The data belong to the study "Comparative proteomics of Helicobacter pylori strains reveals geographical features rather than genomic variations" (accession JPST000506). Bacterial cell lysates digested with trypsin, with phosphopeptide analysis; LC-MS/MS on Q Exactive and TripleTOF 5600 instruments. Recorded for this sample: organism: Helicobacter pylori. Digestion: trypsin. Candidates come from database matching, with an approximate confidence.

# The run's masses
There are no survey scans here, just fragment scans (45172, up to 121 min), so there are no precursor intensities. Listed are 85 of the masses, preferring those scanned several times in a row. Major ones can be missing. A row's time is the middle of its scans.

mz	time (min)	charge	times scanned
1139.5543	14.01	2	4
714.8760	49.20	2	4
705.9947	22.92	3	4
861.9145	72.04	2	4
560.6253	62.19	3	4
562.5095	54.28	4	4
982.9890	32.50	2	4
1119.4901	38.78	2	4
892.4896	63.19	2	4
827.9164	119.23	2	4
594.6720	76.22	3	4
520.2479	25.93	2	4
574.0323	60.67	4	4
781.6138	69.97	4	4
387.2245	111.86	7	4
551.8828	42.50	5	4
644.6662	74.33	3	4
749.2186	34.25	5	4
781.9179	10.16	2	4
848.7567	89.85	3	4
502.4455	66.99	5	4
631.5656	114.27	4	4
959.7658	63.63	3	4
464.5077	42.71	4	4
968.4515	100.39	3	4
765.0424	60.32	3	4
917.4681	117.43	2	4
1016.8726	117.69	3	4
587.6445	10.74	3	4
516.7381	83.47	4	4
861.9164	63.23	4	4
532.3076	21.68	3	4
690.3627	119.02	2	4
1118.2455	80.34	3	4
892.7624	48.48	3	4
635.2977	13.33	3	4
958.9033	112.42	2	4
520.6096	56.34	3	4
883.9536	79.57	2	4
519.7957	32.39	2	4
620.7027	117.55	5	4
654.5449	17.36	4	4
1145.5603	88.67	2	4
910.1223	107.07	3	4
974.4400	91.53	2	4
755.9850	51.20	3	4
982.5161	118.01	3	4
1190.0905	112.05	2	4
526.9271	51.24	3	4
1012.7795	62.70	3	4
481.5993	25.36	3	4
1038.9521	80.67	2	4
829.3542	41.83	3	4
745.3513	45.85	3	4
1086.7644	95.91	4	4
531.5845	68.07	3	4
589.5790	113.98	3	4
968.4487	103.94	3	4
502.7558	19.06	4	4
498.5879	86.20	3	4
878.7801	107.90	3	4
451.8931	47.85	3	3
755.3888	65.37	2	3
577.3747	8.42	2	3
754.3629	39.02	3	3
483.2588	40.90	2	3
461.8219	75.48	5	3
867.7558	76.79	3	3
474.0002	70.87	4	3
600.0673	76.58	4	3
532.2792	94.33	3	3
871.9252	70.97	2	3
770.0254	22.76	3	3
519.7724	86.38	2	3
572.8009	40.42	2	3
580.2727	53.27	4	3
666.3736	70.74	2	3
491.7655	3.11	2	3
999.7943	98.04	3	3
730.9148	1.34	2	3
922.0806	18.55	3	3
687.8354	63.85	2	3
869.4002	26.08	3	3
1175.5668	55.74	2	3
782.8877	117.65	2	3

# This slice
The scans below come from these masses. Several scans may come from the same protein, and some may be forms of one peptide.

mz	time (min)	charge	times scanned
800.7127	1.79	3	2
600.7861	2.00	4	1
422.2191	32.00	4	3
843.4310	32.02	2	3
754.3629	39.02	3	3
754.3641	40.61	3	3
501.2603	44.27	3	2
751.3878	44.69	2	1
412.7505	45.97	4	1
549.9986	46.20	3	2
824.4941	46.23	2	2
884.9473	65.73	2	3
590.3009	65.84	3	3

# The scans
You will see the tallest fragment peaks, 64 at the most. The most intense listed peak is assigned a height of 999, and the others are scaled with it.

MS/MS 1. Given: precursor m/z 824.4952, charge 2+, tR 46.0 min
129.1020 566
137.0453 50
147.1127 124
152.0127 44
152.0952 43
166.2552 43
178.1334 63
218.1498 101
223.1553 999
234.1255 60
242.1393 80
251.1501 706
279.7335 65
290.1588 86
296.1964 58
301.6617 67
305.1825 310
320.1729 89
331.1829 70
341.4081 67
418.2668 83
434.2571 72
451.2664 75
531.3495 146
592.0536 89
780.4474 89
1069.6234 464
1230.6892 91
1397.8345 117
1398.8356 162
Fragment matches: 147.1127: y1 +K; 218.1498: y2 +A; 305.1825: y3 +S; 418.2668: y4 +I; 531.3495: y5 +I; 1069.6234: y10; 1397.8345: y13 +SIK; 251.1501: b2 +HI; 451.2664: b4 +SI; 129.1020: y1-H2O; 320.1729: b3-H2O; 223.1553: a2; 1398.8356: y13 iso1
Leading candidate: HISIKPNDLVIISAK (0.99)

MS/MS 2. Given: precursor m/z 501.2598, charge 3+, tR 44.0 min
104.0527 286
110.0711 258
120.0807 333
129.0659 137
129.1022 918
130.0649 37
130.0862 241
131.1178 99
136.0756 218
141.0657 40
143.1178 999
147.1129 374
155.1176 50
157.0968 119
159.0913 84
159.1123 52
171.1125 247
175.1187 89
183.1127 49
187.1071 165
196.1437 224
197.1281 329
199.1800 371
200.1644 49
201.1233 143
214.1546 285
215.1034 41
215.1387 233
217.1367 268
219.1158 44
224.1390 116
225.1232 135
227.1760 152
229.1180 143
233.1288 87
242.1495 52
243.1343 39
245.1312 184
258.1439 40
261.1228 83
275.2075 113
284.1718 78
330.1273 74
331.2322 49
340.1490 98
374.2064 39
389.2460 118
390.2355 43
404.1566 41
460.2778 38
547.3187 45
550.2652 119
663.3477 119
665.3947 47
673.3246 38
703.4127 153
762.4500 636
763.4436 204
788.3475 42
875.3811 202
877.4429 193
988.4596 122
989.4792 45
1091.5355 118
Fragment matches: 147.1129: y1 +K; 284.1718: y2 +H; 673.3246: y6; 788.3475: y7 +D; 875.3811: y8 +S; 988.4596: y9 +L; 157.0968: b2 +GV; 130.0862: y1-NH3; 129.1022: a2; 104.0527: Imm-M; 110.0711: Imm-H
Leading candidate: GVMLLLSDSTNSHK (0.99)

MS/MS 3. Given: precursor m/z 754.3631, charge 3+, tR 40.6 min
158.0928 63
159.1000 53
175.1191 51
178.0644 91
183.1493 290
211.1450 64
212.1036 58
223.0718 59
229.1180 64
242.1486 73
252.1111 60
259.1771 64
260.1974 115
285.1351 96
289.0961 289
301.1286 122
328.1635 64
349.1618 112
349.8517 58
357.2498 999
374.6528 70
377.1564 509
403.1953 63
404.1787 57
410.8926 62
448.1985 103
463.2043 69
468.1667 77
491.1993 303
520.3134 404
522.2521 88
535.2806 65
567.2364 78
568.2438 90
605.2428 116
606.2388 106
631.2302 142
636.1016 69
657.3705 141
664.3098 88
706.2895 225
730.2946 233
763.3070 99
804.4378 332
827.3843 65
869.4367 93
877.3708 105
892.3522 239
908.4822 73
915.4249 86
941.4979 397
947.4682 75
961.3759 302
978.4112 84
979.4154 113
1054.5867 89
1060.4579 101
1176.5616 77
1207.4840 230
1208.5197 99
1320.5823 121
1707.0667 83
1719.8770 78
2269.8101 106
Fragment matches: 260.1974: y2 +IK; 357.2498: y3 +P; 520.3134: y4 +Y; 657.3705: y5 +H; 804.4378: y6 +F; 941.4979: y7 +H; 1054.5867: y8 +L; 377.1564: b3 +(pyro)-QQH; 491.1993: b4 +N; 605.2428: b5 +N; 706.2895: b6 +T; 763.3070: b7 +G; 892.3522: b8 +E; 1207.4840: b11 +SVE; 1320.5823: b12 +L; 223.0718: b2-NH3; 961.3759: b9-H2O; 212.1036: a2; 349.1618: a3; 463.2043: a4; 183.1493: internal-PI-CO; 211.1450: internal-PI; 229.1180: internal-VE; 252.1111: internal-HN; 285.1351: internal-HF; 301.1286: internal-HY; 448.1985: internal-FHY; 535.2806: internal-LHFH
Leading candidate: (pyro)-QQHNNTGESVELHFHYPIK (0.99)

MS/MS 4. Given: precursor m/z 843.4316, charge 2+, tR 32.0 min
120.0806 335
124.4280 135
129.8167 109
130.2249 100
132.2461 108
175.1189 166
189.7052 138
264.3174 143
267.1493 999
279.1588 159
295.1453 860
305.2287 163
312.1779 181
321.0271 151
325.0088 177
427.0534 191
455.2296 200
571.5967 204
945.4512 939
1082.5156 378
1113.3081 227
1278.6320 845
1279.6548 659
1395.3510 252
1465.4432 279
Fragment matches: 175.1189: y1 +R; 945.4512: y8; 1082.5156: y9 +H; 1278.6320: y11 +PV; 295.1453: b2 +FF; 455.2296: b8-H2O++; 267.1493: a2; 120.0806: Imm-F
Leading candidate: FFLPVHGEYNHVAR (0.90)

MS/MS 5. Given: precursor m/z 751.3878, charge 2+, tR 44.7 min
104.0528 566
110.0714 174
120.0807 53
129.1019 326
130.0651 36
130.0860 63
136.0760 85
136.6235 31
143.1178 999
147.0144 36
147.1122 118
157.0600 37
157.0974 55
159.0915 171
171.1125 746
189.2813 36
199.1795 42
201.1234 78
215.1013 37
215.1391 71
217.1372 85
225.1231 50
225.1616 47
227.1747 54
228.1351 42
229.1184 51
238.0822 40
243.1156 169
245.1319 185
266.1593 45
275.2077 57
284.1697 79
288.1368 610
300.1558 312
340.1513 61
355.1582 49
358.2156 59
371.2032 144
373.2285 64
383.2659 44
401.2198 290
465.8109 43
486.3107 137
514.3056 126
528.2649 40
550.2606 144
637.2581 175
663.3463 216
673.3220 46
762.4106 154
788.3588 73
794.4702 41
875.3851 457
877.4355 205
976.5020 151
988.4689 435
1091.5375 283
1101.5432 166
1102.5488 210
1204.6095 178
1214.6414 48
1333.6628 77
Same neutral mass as scan 2, at another charge. The peaks in common include that scan's b2, y1, y2, y6, y7, y8 and y9.
Fragment matches: 147.1122: y1 +K; 284.1697: y2 +H; 371.2032: y3 +S; 673.3220: y6 +STN; 788.3588: y7 +D; 875.3851: y8 +S; 988.4689: y9 +L; 1101.5432: y10 +L; 1214.6414: y11 +L; 157.0974: b2 +GV; 288.1368: b3 +M; 401.2198: b4 +L; 514.3056: b5 +L; 130.0860: y1-NH3; 266.1593: y2-H2O; 129.1019: a2; 373.2285: a4; 486.3107: a5; 358.2156: internal-MLL; 104.0528: Imm-M; 110.0714: Imm-H; 1102.5488: y10 iso1
Leading candidate: GVMLLLSDSTNSHK (0.99)

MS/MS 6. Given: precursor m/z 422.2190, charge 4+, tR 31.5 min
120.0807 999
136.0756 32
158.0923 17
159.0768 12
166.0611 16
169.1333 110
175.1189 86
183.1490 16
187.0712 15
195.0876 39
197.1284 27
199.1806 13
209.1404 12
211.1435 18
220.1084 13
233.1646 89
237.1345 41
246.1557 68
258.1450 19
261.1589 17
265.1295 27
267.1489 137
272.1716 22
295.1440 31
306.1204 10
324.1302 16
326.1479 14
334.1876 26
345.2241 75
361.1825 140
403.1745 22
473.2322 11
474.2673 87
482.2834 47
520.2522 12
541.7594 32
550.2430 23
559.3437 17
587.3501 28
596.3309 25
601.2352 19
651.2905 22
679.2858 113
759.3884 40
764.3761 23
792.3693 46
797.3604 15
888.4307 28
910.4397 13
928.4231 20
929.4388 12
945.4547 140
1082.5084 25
The same neutral mass as scan 4, at another charge. The peaks in common include that scan's b2, y1, y8 and y9.
Fragment matches: 175.1189: y1 +R; 246.1557: y2 +A; 345.2241: y3 +V; 482.2834: y4 +H; 596.3309: y5 +N; 759.3884: y6 +Y; 888.4307: y7 +E; 945.4547: y8 +G; 473.2322: y8++; 1082.5084: y9 +H; 541.7594: y9++; 295.1440: b2 +FF; 158.0923: y1-NH3; 928.4231: y8-NH3; 267.1489: a2; 159.0768: internal-GE-CO; 169.1333: internal-PV-CO; 183.1490: internal-LP-CO; 187.0712: internal-GE; 195.0876: internal-HG; 197.1284: internal-PV; 209.1404: internal-VH-CO; 211.1435: internal-LP; 233.1646: internal-FL-CO; 237.1345: internal-VH; 261.1589: internal-FL; 306.1204: internal-HGE-H2O; 324.1302: internal-HGE; 334.1876: internal-PVH; 520.2522: internal-PVHGE; 120.0807: Imm-F; 136.0756: Imm-Y
Leading candidate: FFLPVHGEYNHVAR (0.99)

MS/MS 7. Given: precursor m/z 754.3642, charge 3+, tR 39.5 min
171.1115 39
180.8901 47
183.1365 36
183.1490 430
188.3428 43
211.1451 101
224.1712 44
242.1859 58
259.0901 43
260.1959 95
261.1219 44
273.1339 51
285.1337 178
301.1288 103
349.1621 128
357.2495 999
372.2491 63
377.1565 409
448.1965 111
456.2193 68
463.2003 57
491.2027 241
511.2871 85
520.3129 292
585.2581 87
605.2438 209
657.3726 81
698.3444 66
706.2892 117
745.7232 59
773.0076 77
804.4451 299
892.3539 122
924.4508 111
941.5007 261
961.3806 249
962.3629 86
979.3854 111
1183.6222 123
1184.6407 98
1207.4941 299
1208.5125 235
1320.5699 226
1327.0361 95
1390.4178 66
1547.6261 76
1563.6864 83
Same precursor as scan 3. The peaks in common include scan 3's b11, b12, y2, y3, y4, y5, y6 and y7.
Fragment matches: 260.1959: y2 +IK; 357.2495: y3 +P; 520.3129: y4 +Y; 657.3726: y5 +H; 804.4451: y6 +F; 941.5007: y7 +H; 1183.6222: y9 +EL; 377.1565: b3 +(pyro)-QQH; 491.2027: b4 +N; 605.2438: b5 +N; 706.2892: b6 +T; 892.3539: b8 +GE; 979.3854: b9 +S; 1207.4941: b11 +VE; 1320.5699: b12 +L; 242.1859: y2-H2O; 961.3806: b9-H2O; 962.3629: b9-NH3; 349.1621: a3; 183.1490: internal-PI-CO; 211.1451: internal-PI; 261.1219: internal-YP; 273.1339: internal-HY-CO; 285.1337: internal-HF; 301.1288: internal-HY; 448.1965: internal-FHY; 585.2581: internal-HFHY
Leading candidate: (pyro)-QQHNNTGESVELHFHYPIK (0.99)

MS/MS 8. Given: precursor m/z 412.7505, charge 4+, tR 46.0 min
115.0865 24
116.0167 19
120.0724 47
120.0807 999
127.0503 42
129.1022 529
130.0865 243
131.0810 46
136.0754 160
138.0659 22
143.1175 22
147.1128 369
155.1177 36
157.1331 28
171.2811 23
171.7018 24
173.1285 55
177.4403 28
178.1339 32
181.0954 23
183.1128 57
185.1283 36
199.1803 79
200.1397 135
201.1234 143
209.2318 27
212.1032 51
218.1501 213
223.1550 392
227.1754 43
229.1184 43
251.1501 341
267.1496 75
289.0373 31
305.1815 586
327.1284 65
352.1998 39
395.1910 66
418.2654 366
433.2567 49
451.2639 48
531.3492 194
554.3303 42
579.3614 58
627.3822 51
Same neutral mass as scan 1, at another charge and at about the same time. The peaks in common include that scan's b2, b4, y1, y2, y3, y4 and y5.
Fragment matches: 147.1128: y1 +K; 218.1501: y2 +A; 305.1815: y3 +S; 418.2654: y4 +I; 531.3492: y5 +I; 251.1501: b2 +HI; 451.2639: b4 +SI; 579.3614: b5 +K; 129.1022: y1-H2O; 130.0865: y1-NH3; 200.1397: y2-H2O; 201.1234: y2-NH3; 433.2567: b4-H2O; 223.1550: a2; 199.1803: internal-II-CO; 212.1032: internal-PN; 227.1754: internal-II; 229.1184: internal-DL; 327.1284: internal-PND
Leading candidate: HISIKPNDLVIISAK (0.99)

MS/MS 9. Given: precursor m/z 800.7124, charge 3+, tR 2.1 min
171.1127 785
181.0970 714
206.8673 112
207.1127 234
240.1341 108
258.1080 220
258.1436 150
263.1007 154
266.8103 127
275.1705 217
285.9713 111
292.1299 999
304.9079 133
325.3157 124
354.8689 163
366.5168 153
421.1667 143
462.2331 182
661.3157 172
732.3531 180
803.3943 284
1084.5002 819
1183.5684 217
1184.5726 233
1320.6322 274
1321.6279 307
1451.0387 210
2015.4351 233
Fragment matches: 275.1705: y2 +QK; 661.3157: y5 +QEE; 732.3531: y6 +A; 803.3943: y7 +A; 1084.5002: y10 +SGH; 1183.5684: y11 +V; 1320.6322: y12 +H; 171.1127: b2 +VA; 462.2331: b4 +YQ; 258.1436: y2-NH3; 258.1080: internal-QE; 263.1007: internal-FD; 292.1299: internal-YQ; 1184.5726: y11 iso1; 1321.6279: y12 iso1
Leading candidate: VAYQEFDNIHVSGHAAQEEQK (0.90)

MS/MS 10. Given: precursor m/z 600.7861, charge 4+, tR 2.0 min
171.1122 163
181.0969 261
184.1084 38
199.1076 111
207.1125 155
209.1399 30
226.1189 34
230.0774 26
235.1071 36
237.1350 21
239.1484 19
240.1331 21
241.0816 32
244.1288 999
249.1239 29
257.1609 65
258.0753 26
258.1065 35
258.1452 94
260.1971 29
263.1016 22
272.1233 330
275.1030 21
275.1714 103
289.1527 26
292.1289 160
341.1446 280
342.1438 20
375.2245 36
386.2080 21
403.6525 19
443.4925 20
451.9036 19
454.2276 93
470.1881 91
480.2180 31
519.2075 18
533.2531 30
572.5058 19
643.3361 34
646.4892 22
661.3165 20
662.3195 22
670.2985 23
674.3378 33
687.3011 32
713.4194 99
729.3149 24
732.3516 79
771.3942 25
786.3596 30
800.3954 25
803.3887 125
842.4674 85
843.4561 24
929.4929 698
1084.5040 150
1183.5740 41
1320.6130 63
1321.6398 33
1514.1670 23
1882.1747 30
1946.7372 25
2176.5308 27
Same neutral mass as scan 9, at another charge and at about the same time. Shared peaks include that scan's b2, y2, y5, y6, y7, y10, y11 and y12.
Fragment matches: 275.1714: y2 +QK; 533.2531: y4 +EE; 661.3165: y5 +Q; 732.3516: y6 +A; 803.3887: y7 +A; 1084.5040: y10 +SGH; 1183.5740: y11 +V; 1320.6130: y12 +H; 171.1122: b2 +VA; 257.1609: y2-H2O; 258.1452: y2-NH3; 386.2080: y3-H2O; 786.3596: y7-NH3
Leading candidate: VAYQEFDNIHVSGHAAQEEQK (0.90)

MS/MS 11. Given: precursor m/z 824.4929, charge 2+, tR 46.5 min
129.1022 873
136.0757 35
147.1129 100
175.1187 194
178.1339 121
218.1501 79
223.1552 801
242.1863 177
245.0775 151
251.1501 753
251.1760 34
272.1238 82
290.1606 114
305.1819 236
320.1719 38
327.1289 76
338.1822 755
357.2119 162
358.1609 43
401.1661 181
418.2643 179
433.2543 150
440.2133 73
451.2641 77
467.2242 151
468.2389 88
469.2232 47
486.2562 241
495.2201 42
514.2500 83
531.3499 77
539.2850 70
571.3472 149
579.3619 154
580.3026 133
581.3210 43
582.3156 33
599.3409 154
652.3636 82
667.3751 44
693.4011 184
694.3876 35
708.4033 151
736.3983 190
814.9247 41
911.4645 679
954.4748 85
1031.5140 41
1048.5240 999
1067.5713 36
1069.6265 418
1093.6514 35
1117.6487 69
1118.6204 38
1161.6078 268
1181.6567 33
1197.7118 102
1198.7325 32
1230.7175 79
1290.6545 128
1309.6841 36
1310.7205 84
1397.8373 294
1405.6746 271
The same neutral mass as scan 8, in a different charge state. Recurring here: that scan's b2, b4, b5, y1, y2, y3, y4 and y5.
Fragment matches: 147.1129: y1 +K; 218.1501: y2 +A; 305.1819: y3 +S; 418.2643: y4 +I; 531.3499: y5 +I; 1069.6265: y10; 1197.7118: y11 +K; 1397.8373: y13 +SI; 251.1501: b2 +HI; 338.1822: b3 +S; 451.2641: b4 +I; 579.3619: b5 +K; 1230.7175: b11; 129.1022: y1-H2O; 320.1719: b3-H2O; 433.2543: b4-H2O; 223.1552: a2; 327.1289: internal-PND; 440.2133: internal-PNDL; 539.2850: internal-PNDLV; 652.3636: internal-PNDLVI
Leading candidate: HISIKPNDLVIISAK (0.99)
Looks chimeric with: LKDEIHSMIIEYR, charge 2, m/z 823.93; its peaks: 175.1187: y1; 242.1863: b2; 357.2119: b3; 467.2242: y3; 486.2562: b4; 599.3409: b5; 736.3983: b6; 911.4645: y7; 954.4748: b8; 1048.5240: y8; 1161.6078: y9; 1290.6545: y10; 1309.6841: b11; 1405.6746: y11

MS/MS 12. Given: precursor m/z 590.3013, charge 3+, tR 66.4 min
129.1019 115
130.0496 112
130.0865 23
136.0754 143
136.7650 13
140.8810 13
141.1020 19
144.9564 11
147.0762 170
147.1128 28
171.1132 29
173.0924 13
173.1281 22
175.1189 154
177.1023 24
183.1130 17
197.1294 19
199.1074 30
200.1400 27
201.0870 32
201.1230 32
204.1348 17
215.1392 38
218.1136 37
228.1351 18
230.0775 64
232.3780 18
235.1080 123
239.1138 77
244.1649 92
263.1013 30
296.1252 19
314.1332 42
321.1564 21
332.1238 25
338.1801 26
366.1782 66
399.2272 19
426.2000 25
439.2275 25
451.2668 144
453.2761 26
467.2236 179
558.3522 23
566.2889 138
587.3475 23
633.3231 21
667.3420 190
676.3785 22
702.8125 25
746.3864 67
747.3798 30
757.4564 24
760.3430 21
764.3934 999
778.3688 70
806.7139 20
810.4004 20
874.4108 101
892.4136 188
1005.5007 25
Fragment matches: 175.1189: y1 +R; 338.1801: y2 +Y; 451.2668: y3 +L; 566.2889: y4 +D; 667.3420: y5 +T; 764.3934: y6 +P; 366.1782: b3 +IDH; 467.2236: b4 +T; 778.3688: b7 +PVD; 892.4136: b8 +N; 1005.5007: b9 +L; 321.1564: y2-NH3; 746.3864: y6-H2O; 874.4108: b8-H2O; 201.1230: a2; 439.2275: a4; 171.1132: internal-TP-CO; 197.1294: internal-PV; 199.1074: internal-TP; 200.1400: internal-NL-CO; 228.1351: internal-NL; 230.0775: internal-DN; 239.1138: internal-HT; 296.1252: internal-PTD-H2O; 314.1332: internal-PTD; 426.2000: internal-PVDN; 136.0754: Imm-Y
Leading candidate: IDHTPVDNLPTDLYR (0.99)

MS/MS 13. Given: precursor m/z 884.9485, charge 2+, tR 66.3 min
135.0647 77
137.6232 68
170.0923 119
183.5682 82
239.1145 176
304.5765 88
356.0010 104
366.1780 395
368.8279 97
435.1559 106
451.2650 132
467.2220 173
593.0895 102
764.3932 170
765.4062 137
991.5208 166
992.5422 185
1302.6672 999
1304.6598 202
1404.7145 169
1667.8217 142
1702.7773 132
Same neutral mass as scan 12, at another charge and at about the same time. Shared peaks include that scan's b3, b4, y3 and y6.
Fragment matches: 451.2650: y3 +LYR; 764.3932: y6 +PTD; 991.5208: y8 +NL; 1302.6672: y11 +PVD; 366.1780: b3 +IDH; 467.2220: b4 +T; 239.1145: internal-HT
Leading candidate: IDHTPVDNLPTDLYR (0.90)

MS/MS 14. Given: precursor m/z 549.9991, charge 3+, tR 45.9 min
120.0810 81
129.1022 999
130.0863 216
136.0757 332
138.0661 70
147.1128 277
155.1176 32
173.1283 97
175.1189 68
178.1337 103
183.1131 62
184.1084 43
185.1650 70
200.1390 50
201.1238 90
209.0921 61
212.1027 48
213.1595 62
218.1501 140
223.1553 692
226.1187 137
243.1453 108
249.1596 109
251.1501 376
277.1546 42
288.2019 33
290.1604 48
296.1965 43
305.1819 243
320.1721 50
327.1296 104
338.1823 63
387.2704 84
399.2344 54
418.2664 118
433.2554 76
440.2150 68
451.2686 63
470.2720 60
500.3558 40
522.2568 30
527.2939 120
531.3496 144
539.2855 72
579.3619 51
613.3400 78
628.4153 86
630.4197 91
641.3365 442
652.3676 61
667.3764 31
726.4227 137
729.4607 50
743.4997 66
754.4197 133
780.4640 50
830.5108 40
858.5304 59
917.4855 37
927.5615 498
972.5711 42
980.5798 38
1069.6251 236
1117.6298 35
The same neutral mass as scan 1, in a different charge state and at about the same time. Shared peaks include that scan's b2, b4, y1, y2, y3, y4, y5 and y10.
Fragment matches: 147.1128: y1 +K; 218.1501: y2 +A; 305.1819: y3 +S; 418.2664: y4 +I; 531.3496: y5 +I; 630.4197: y6 +V; 743.4997: y7 +L; 858.5304: y8 +D; 972.5711: y9 +N; 1069.6251: y10 +P; 251.1501: b2 +HI; 338.1823: b3 +S; 451.2686: b4 +I; 579.3619: b5 +K; 1117.6298: b10; 129.1022: y1-H2O; 130.0863: y1-NH3; 200.1390: y2-H2O; 201.1238: y2-NH3; 320.1721: b3-H2O; 433.2554: b4-H2O; 223.1553: a2; 327.1296: internal-PND; 440.2150: internal-PNDL; 539.2855: internal-PNDLV; 652.3676: internal-PNDLVI
Leading candidate: HISIKPNDLVIISAK (0.99)
Looks chimeric with: RIEAGNIYINKPTTGAIVLR, charge 4, m/z 550.57; its peaks: 175.1189: y1; 288.2019: y2; 387.2704: y3; 399.2344: b3; 470.2720: b4; 500.3558: y4; 527.2939: b5; 628.4153: y6; 641.3365: b6; 729.4607: y7; 754.4197: b7; 830.5108: y8; 917.4855: b8; 927.5615: y9

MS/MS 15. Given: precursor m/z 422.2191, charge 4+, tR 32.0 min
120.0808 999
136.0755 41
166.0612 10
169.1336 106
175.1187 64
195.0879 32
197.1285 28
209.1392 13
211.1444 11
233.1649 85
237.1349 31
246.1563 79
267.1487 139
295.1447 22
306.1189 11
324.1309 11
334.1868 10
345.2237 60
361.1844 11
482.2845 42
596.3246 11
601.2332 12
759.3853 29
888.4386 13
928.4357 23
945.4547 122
The same precursor as scan 6. The peaks in common include scan 6's y1, y2, y3, y4, y5, y6, y7 and y8.
Fragment matches: 175.1187: y1 +R; 246.1563: y2 +A; 345.2237: y3 +V; 482.2845: y4 +H; 596.3246: y5 +N; 759.3853: y6 +Y; 888.4386: y7 +E; 945.4547: y8 +G; 295.1447: b2 +FF; 928.4357: y8-NH3; 267.1487: a2; 169.1336: internal-PV-CO; 195.0879: internal-HG; 197.1285: internal-PV; 209.1392: internal-VH-CO; 211.1444: internal-LP; 237.1349: internal-VH; 306.1189: internal-HGE-H2O; 324.1309: internal-HGE; 334.1868: internal-PVH; 120.0808: Imm-F; 136.0755: Imm-Y
Leading candidate: FFLPVHGEYNHVAR (0.99)

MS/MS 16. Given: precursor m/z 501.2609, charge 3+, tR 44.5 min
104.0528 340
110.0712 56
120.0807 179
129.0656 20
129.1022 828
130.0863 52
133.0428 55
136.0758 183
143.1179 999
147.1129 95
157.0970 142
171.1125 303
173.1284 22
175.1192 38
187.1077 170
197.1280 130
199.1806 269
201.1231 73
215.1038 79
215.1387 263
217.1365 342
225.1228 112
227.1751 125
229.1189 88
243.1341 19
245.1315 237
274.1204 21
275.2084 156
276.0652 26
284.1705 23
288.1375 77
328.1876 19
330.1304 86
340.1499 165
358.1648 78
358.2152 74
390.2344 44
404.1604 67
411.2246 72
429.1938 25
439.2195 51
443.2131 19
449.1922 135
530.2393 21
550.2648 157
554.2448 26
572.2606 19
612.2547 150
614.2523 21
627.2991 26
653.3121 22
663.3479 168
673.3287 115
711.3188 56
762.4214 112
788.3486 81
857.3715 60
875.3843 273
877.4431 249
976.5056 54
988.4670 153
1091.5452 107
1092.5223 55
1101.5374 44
The same neutral mass as scan 5, in a different charge state and at about the same time. Recurring here: scan 5's b2, b3, y1, y2, y6, y7, y8 and y9.
Fragment matches: 147.1129: y1 +K; 284.1705: y2 +H; 673.3287: y6; 788.3486: y7 +D; 875.3843: y8 +S; 988.4670: y9 +L; 157.0970: b2 +GV; 288.1375: b3 +M; 130.0863: y1-NH3; 857.3715: y8-H2O; 429.1938: y8-H2O++; 129.1022: a2; 358.2152: internal-MLL; 104.0528: Imm-M; 110.0712: Imm-H
Leading candidate: GVMLLLSDSTNSHK (0.99)

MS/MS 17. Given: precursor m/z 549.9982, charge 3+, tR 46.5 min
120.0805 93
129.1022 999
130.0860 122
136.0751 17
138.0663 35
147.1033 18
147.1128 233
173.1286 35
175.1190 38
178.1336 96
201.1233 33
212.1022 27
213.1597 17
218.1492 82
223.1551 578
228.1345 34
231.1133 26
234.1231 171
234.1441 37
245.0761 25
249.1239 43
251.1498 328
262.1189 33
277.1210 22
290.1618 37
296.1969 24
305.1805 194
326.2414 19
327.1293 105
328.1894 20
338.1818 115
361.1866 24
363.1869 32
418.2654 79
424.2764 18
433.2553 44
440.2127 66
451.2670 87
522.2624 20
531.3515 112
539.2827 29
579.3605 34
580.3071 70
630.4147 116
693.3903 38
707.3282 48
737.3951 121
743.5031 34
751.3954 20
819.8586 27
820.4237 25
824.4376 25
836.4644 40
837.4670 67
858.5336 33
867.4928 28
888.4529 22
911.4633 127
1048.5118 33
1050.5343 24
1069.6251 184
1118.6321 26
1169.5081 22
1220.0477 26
The same neutral mass as scan 8, in a different charge state and at about the same time. Recurring here: that scan's b2, b4, b5, y1, y2, y3, y4 and y5.
Fragment matches: 147.1128: y1 +K; 218.1492: y2 +A; 305.1805: y3 +S; 418.2654: y4 +I; 531.3515: y5 +I; 630.4147: y6 +V; 743.5031: y7 +L; 858.5336: y8 +D; 1069.6251: y10 +PN; 251.1498: b2 +HI; 338.1818: b3 +S; 451.2670: b4 +I; 579.3605: b5 +K; 129.1022: y1-H2O; 130.0860: y1-NH3; 201.1233: y2-NH3; 433.2553: b4-H2O; 888.4529: b8-NH3; 223.1551: a2; 212.1022: internal-PN; 213.1597: internal-LV; 326.2414: internal-LVI; 327.1293: internal-PND; 440.2127: internal-PNDL; 539.2827: internal-PNDLV
Leading candidate: HISIKPNDLVIISAK (0.99)

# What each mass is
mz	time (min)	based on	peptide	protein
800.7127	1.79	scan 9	VAYQEFDNIHVSGHAAQEEQK	rnj
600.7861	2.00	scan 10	VAYQEFDNIHVSGHAAQEEQK	rnj
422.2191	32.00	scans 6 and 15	FFLPVHGEYNHVAR	rnj
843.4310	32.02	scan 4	FFLPVHGEYNHVAR	rnj
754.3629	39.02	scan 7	(pyro)-QQHNNTGESVELHFHYPIK	Neuraminyllactose-binding hemagglutinin (A0A7K1P149)
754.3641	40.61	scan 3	(pyro)-QQHNNTGESVELHFHYPIK	Neuraminyllactose-binding hemagglutinin (A0A7K1P149)
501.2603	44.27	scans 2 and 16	GVMLLLSDSTNSHK	rnj
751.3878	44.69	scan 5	GVMLLLSDSTNSHK	rnj
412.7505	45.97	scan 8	HISIKPNDLVIISAK	rnj
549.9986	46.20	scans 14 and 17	HISIKPNDLVIISAK	rnj
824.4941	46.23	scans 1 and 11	HISIKPNDLVIISAK	rnj
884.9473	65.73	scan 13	IDHTPVDNLPTDLYR	rnj
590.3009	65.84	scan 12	IDHTPVDNLPTDLYR	rnj

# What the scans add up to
- Scans 1, 2, 4, 5, 6, 8, 9, 10, 11, 12, 13, 14, 15, 16 and 17: 5 peptides of Ribonuclease J (rnj, P56185). These scans cover residues 300-314, 322-335, 452-466, 489-509 and 519-532 of its 689 residues.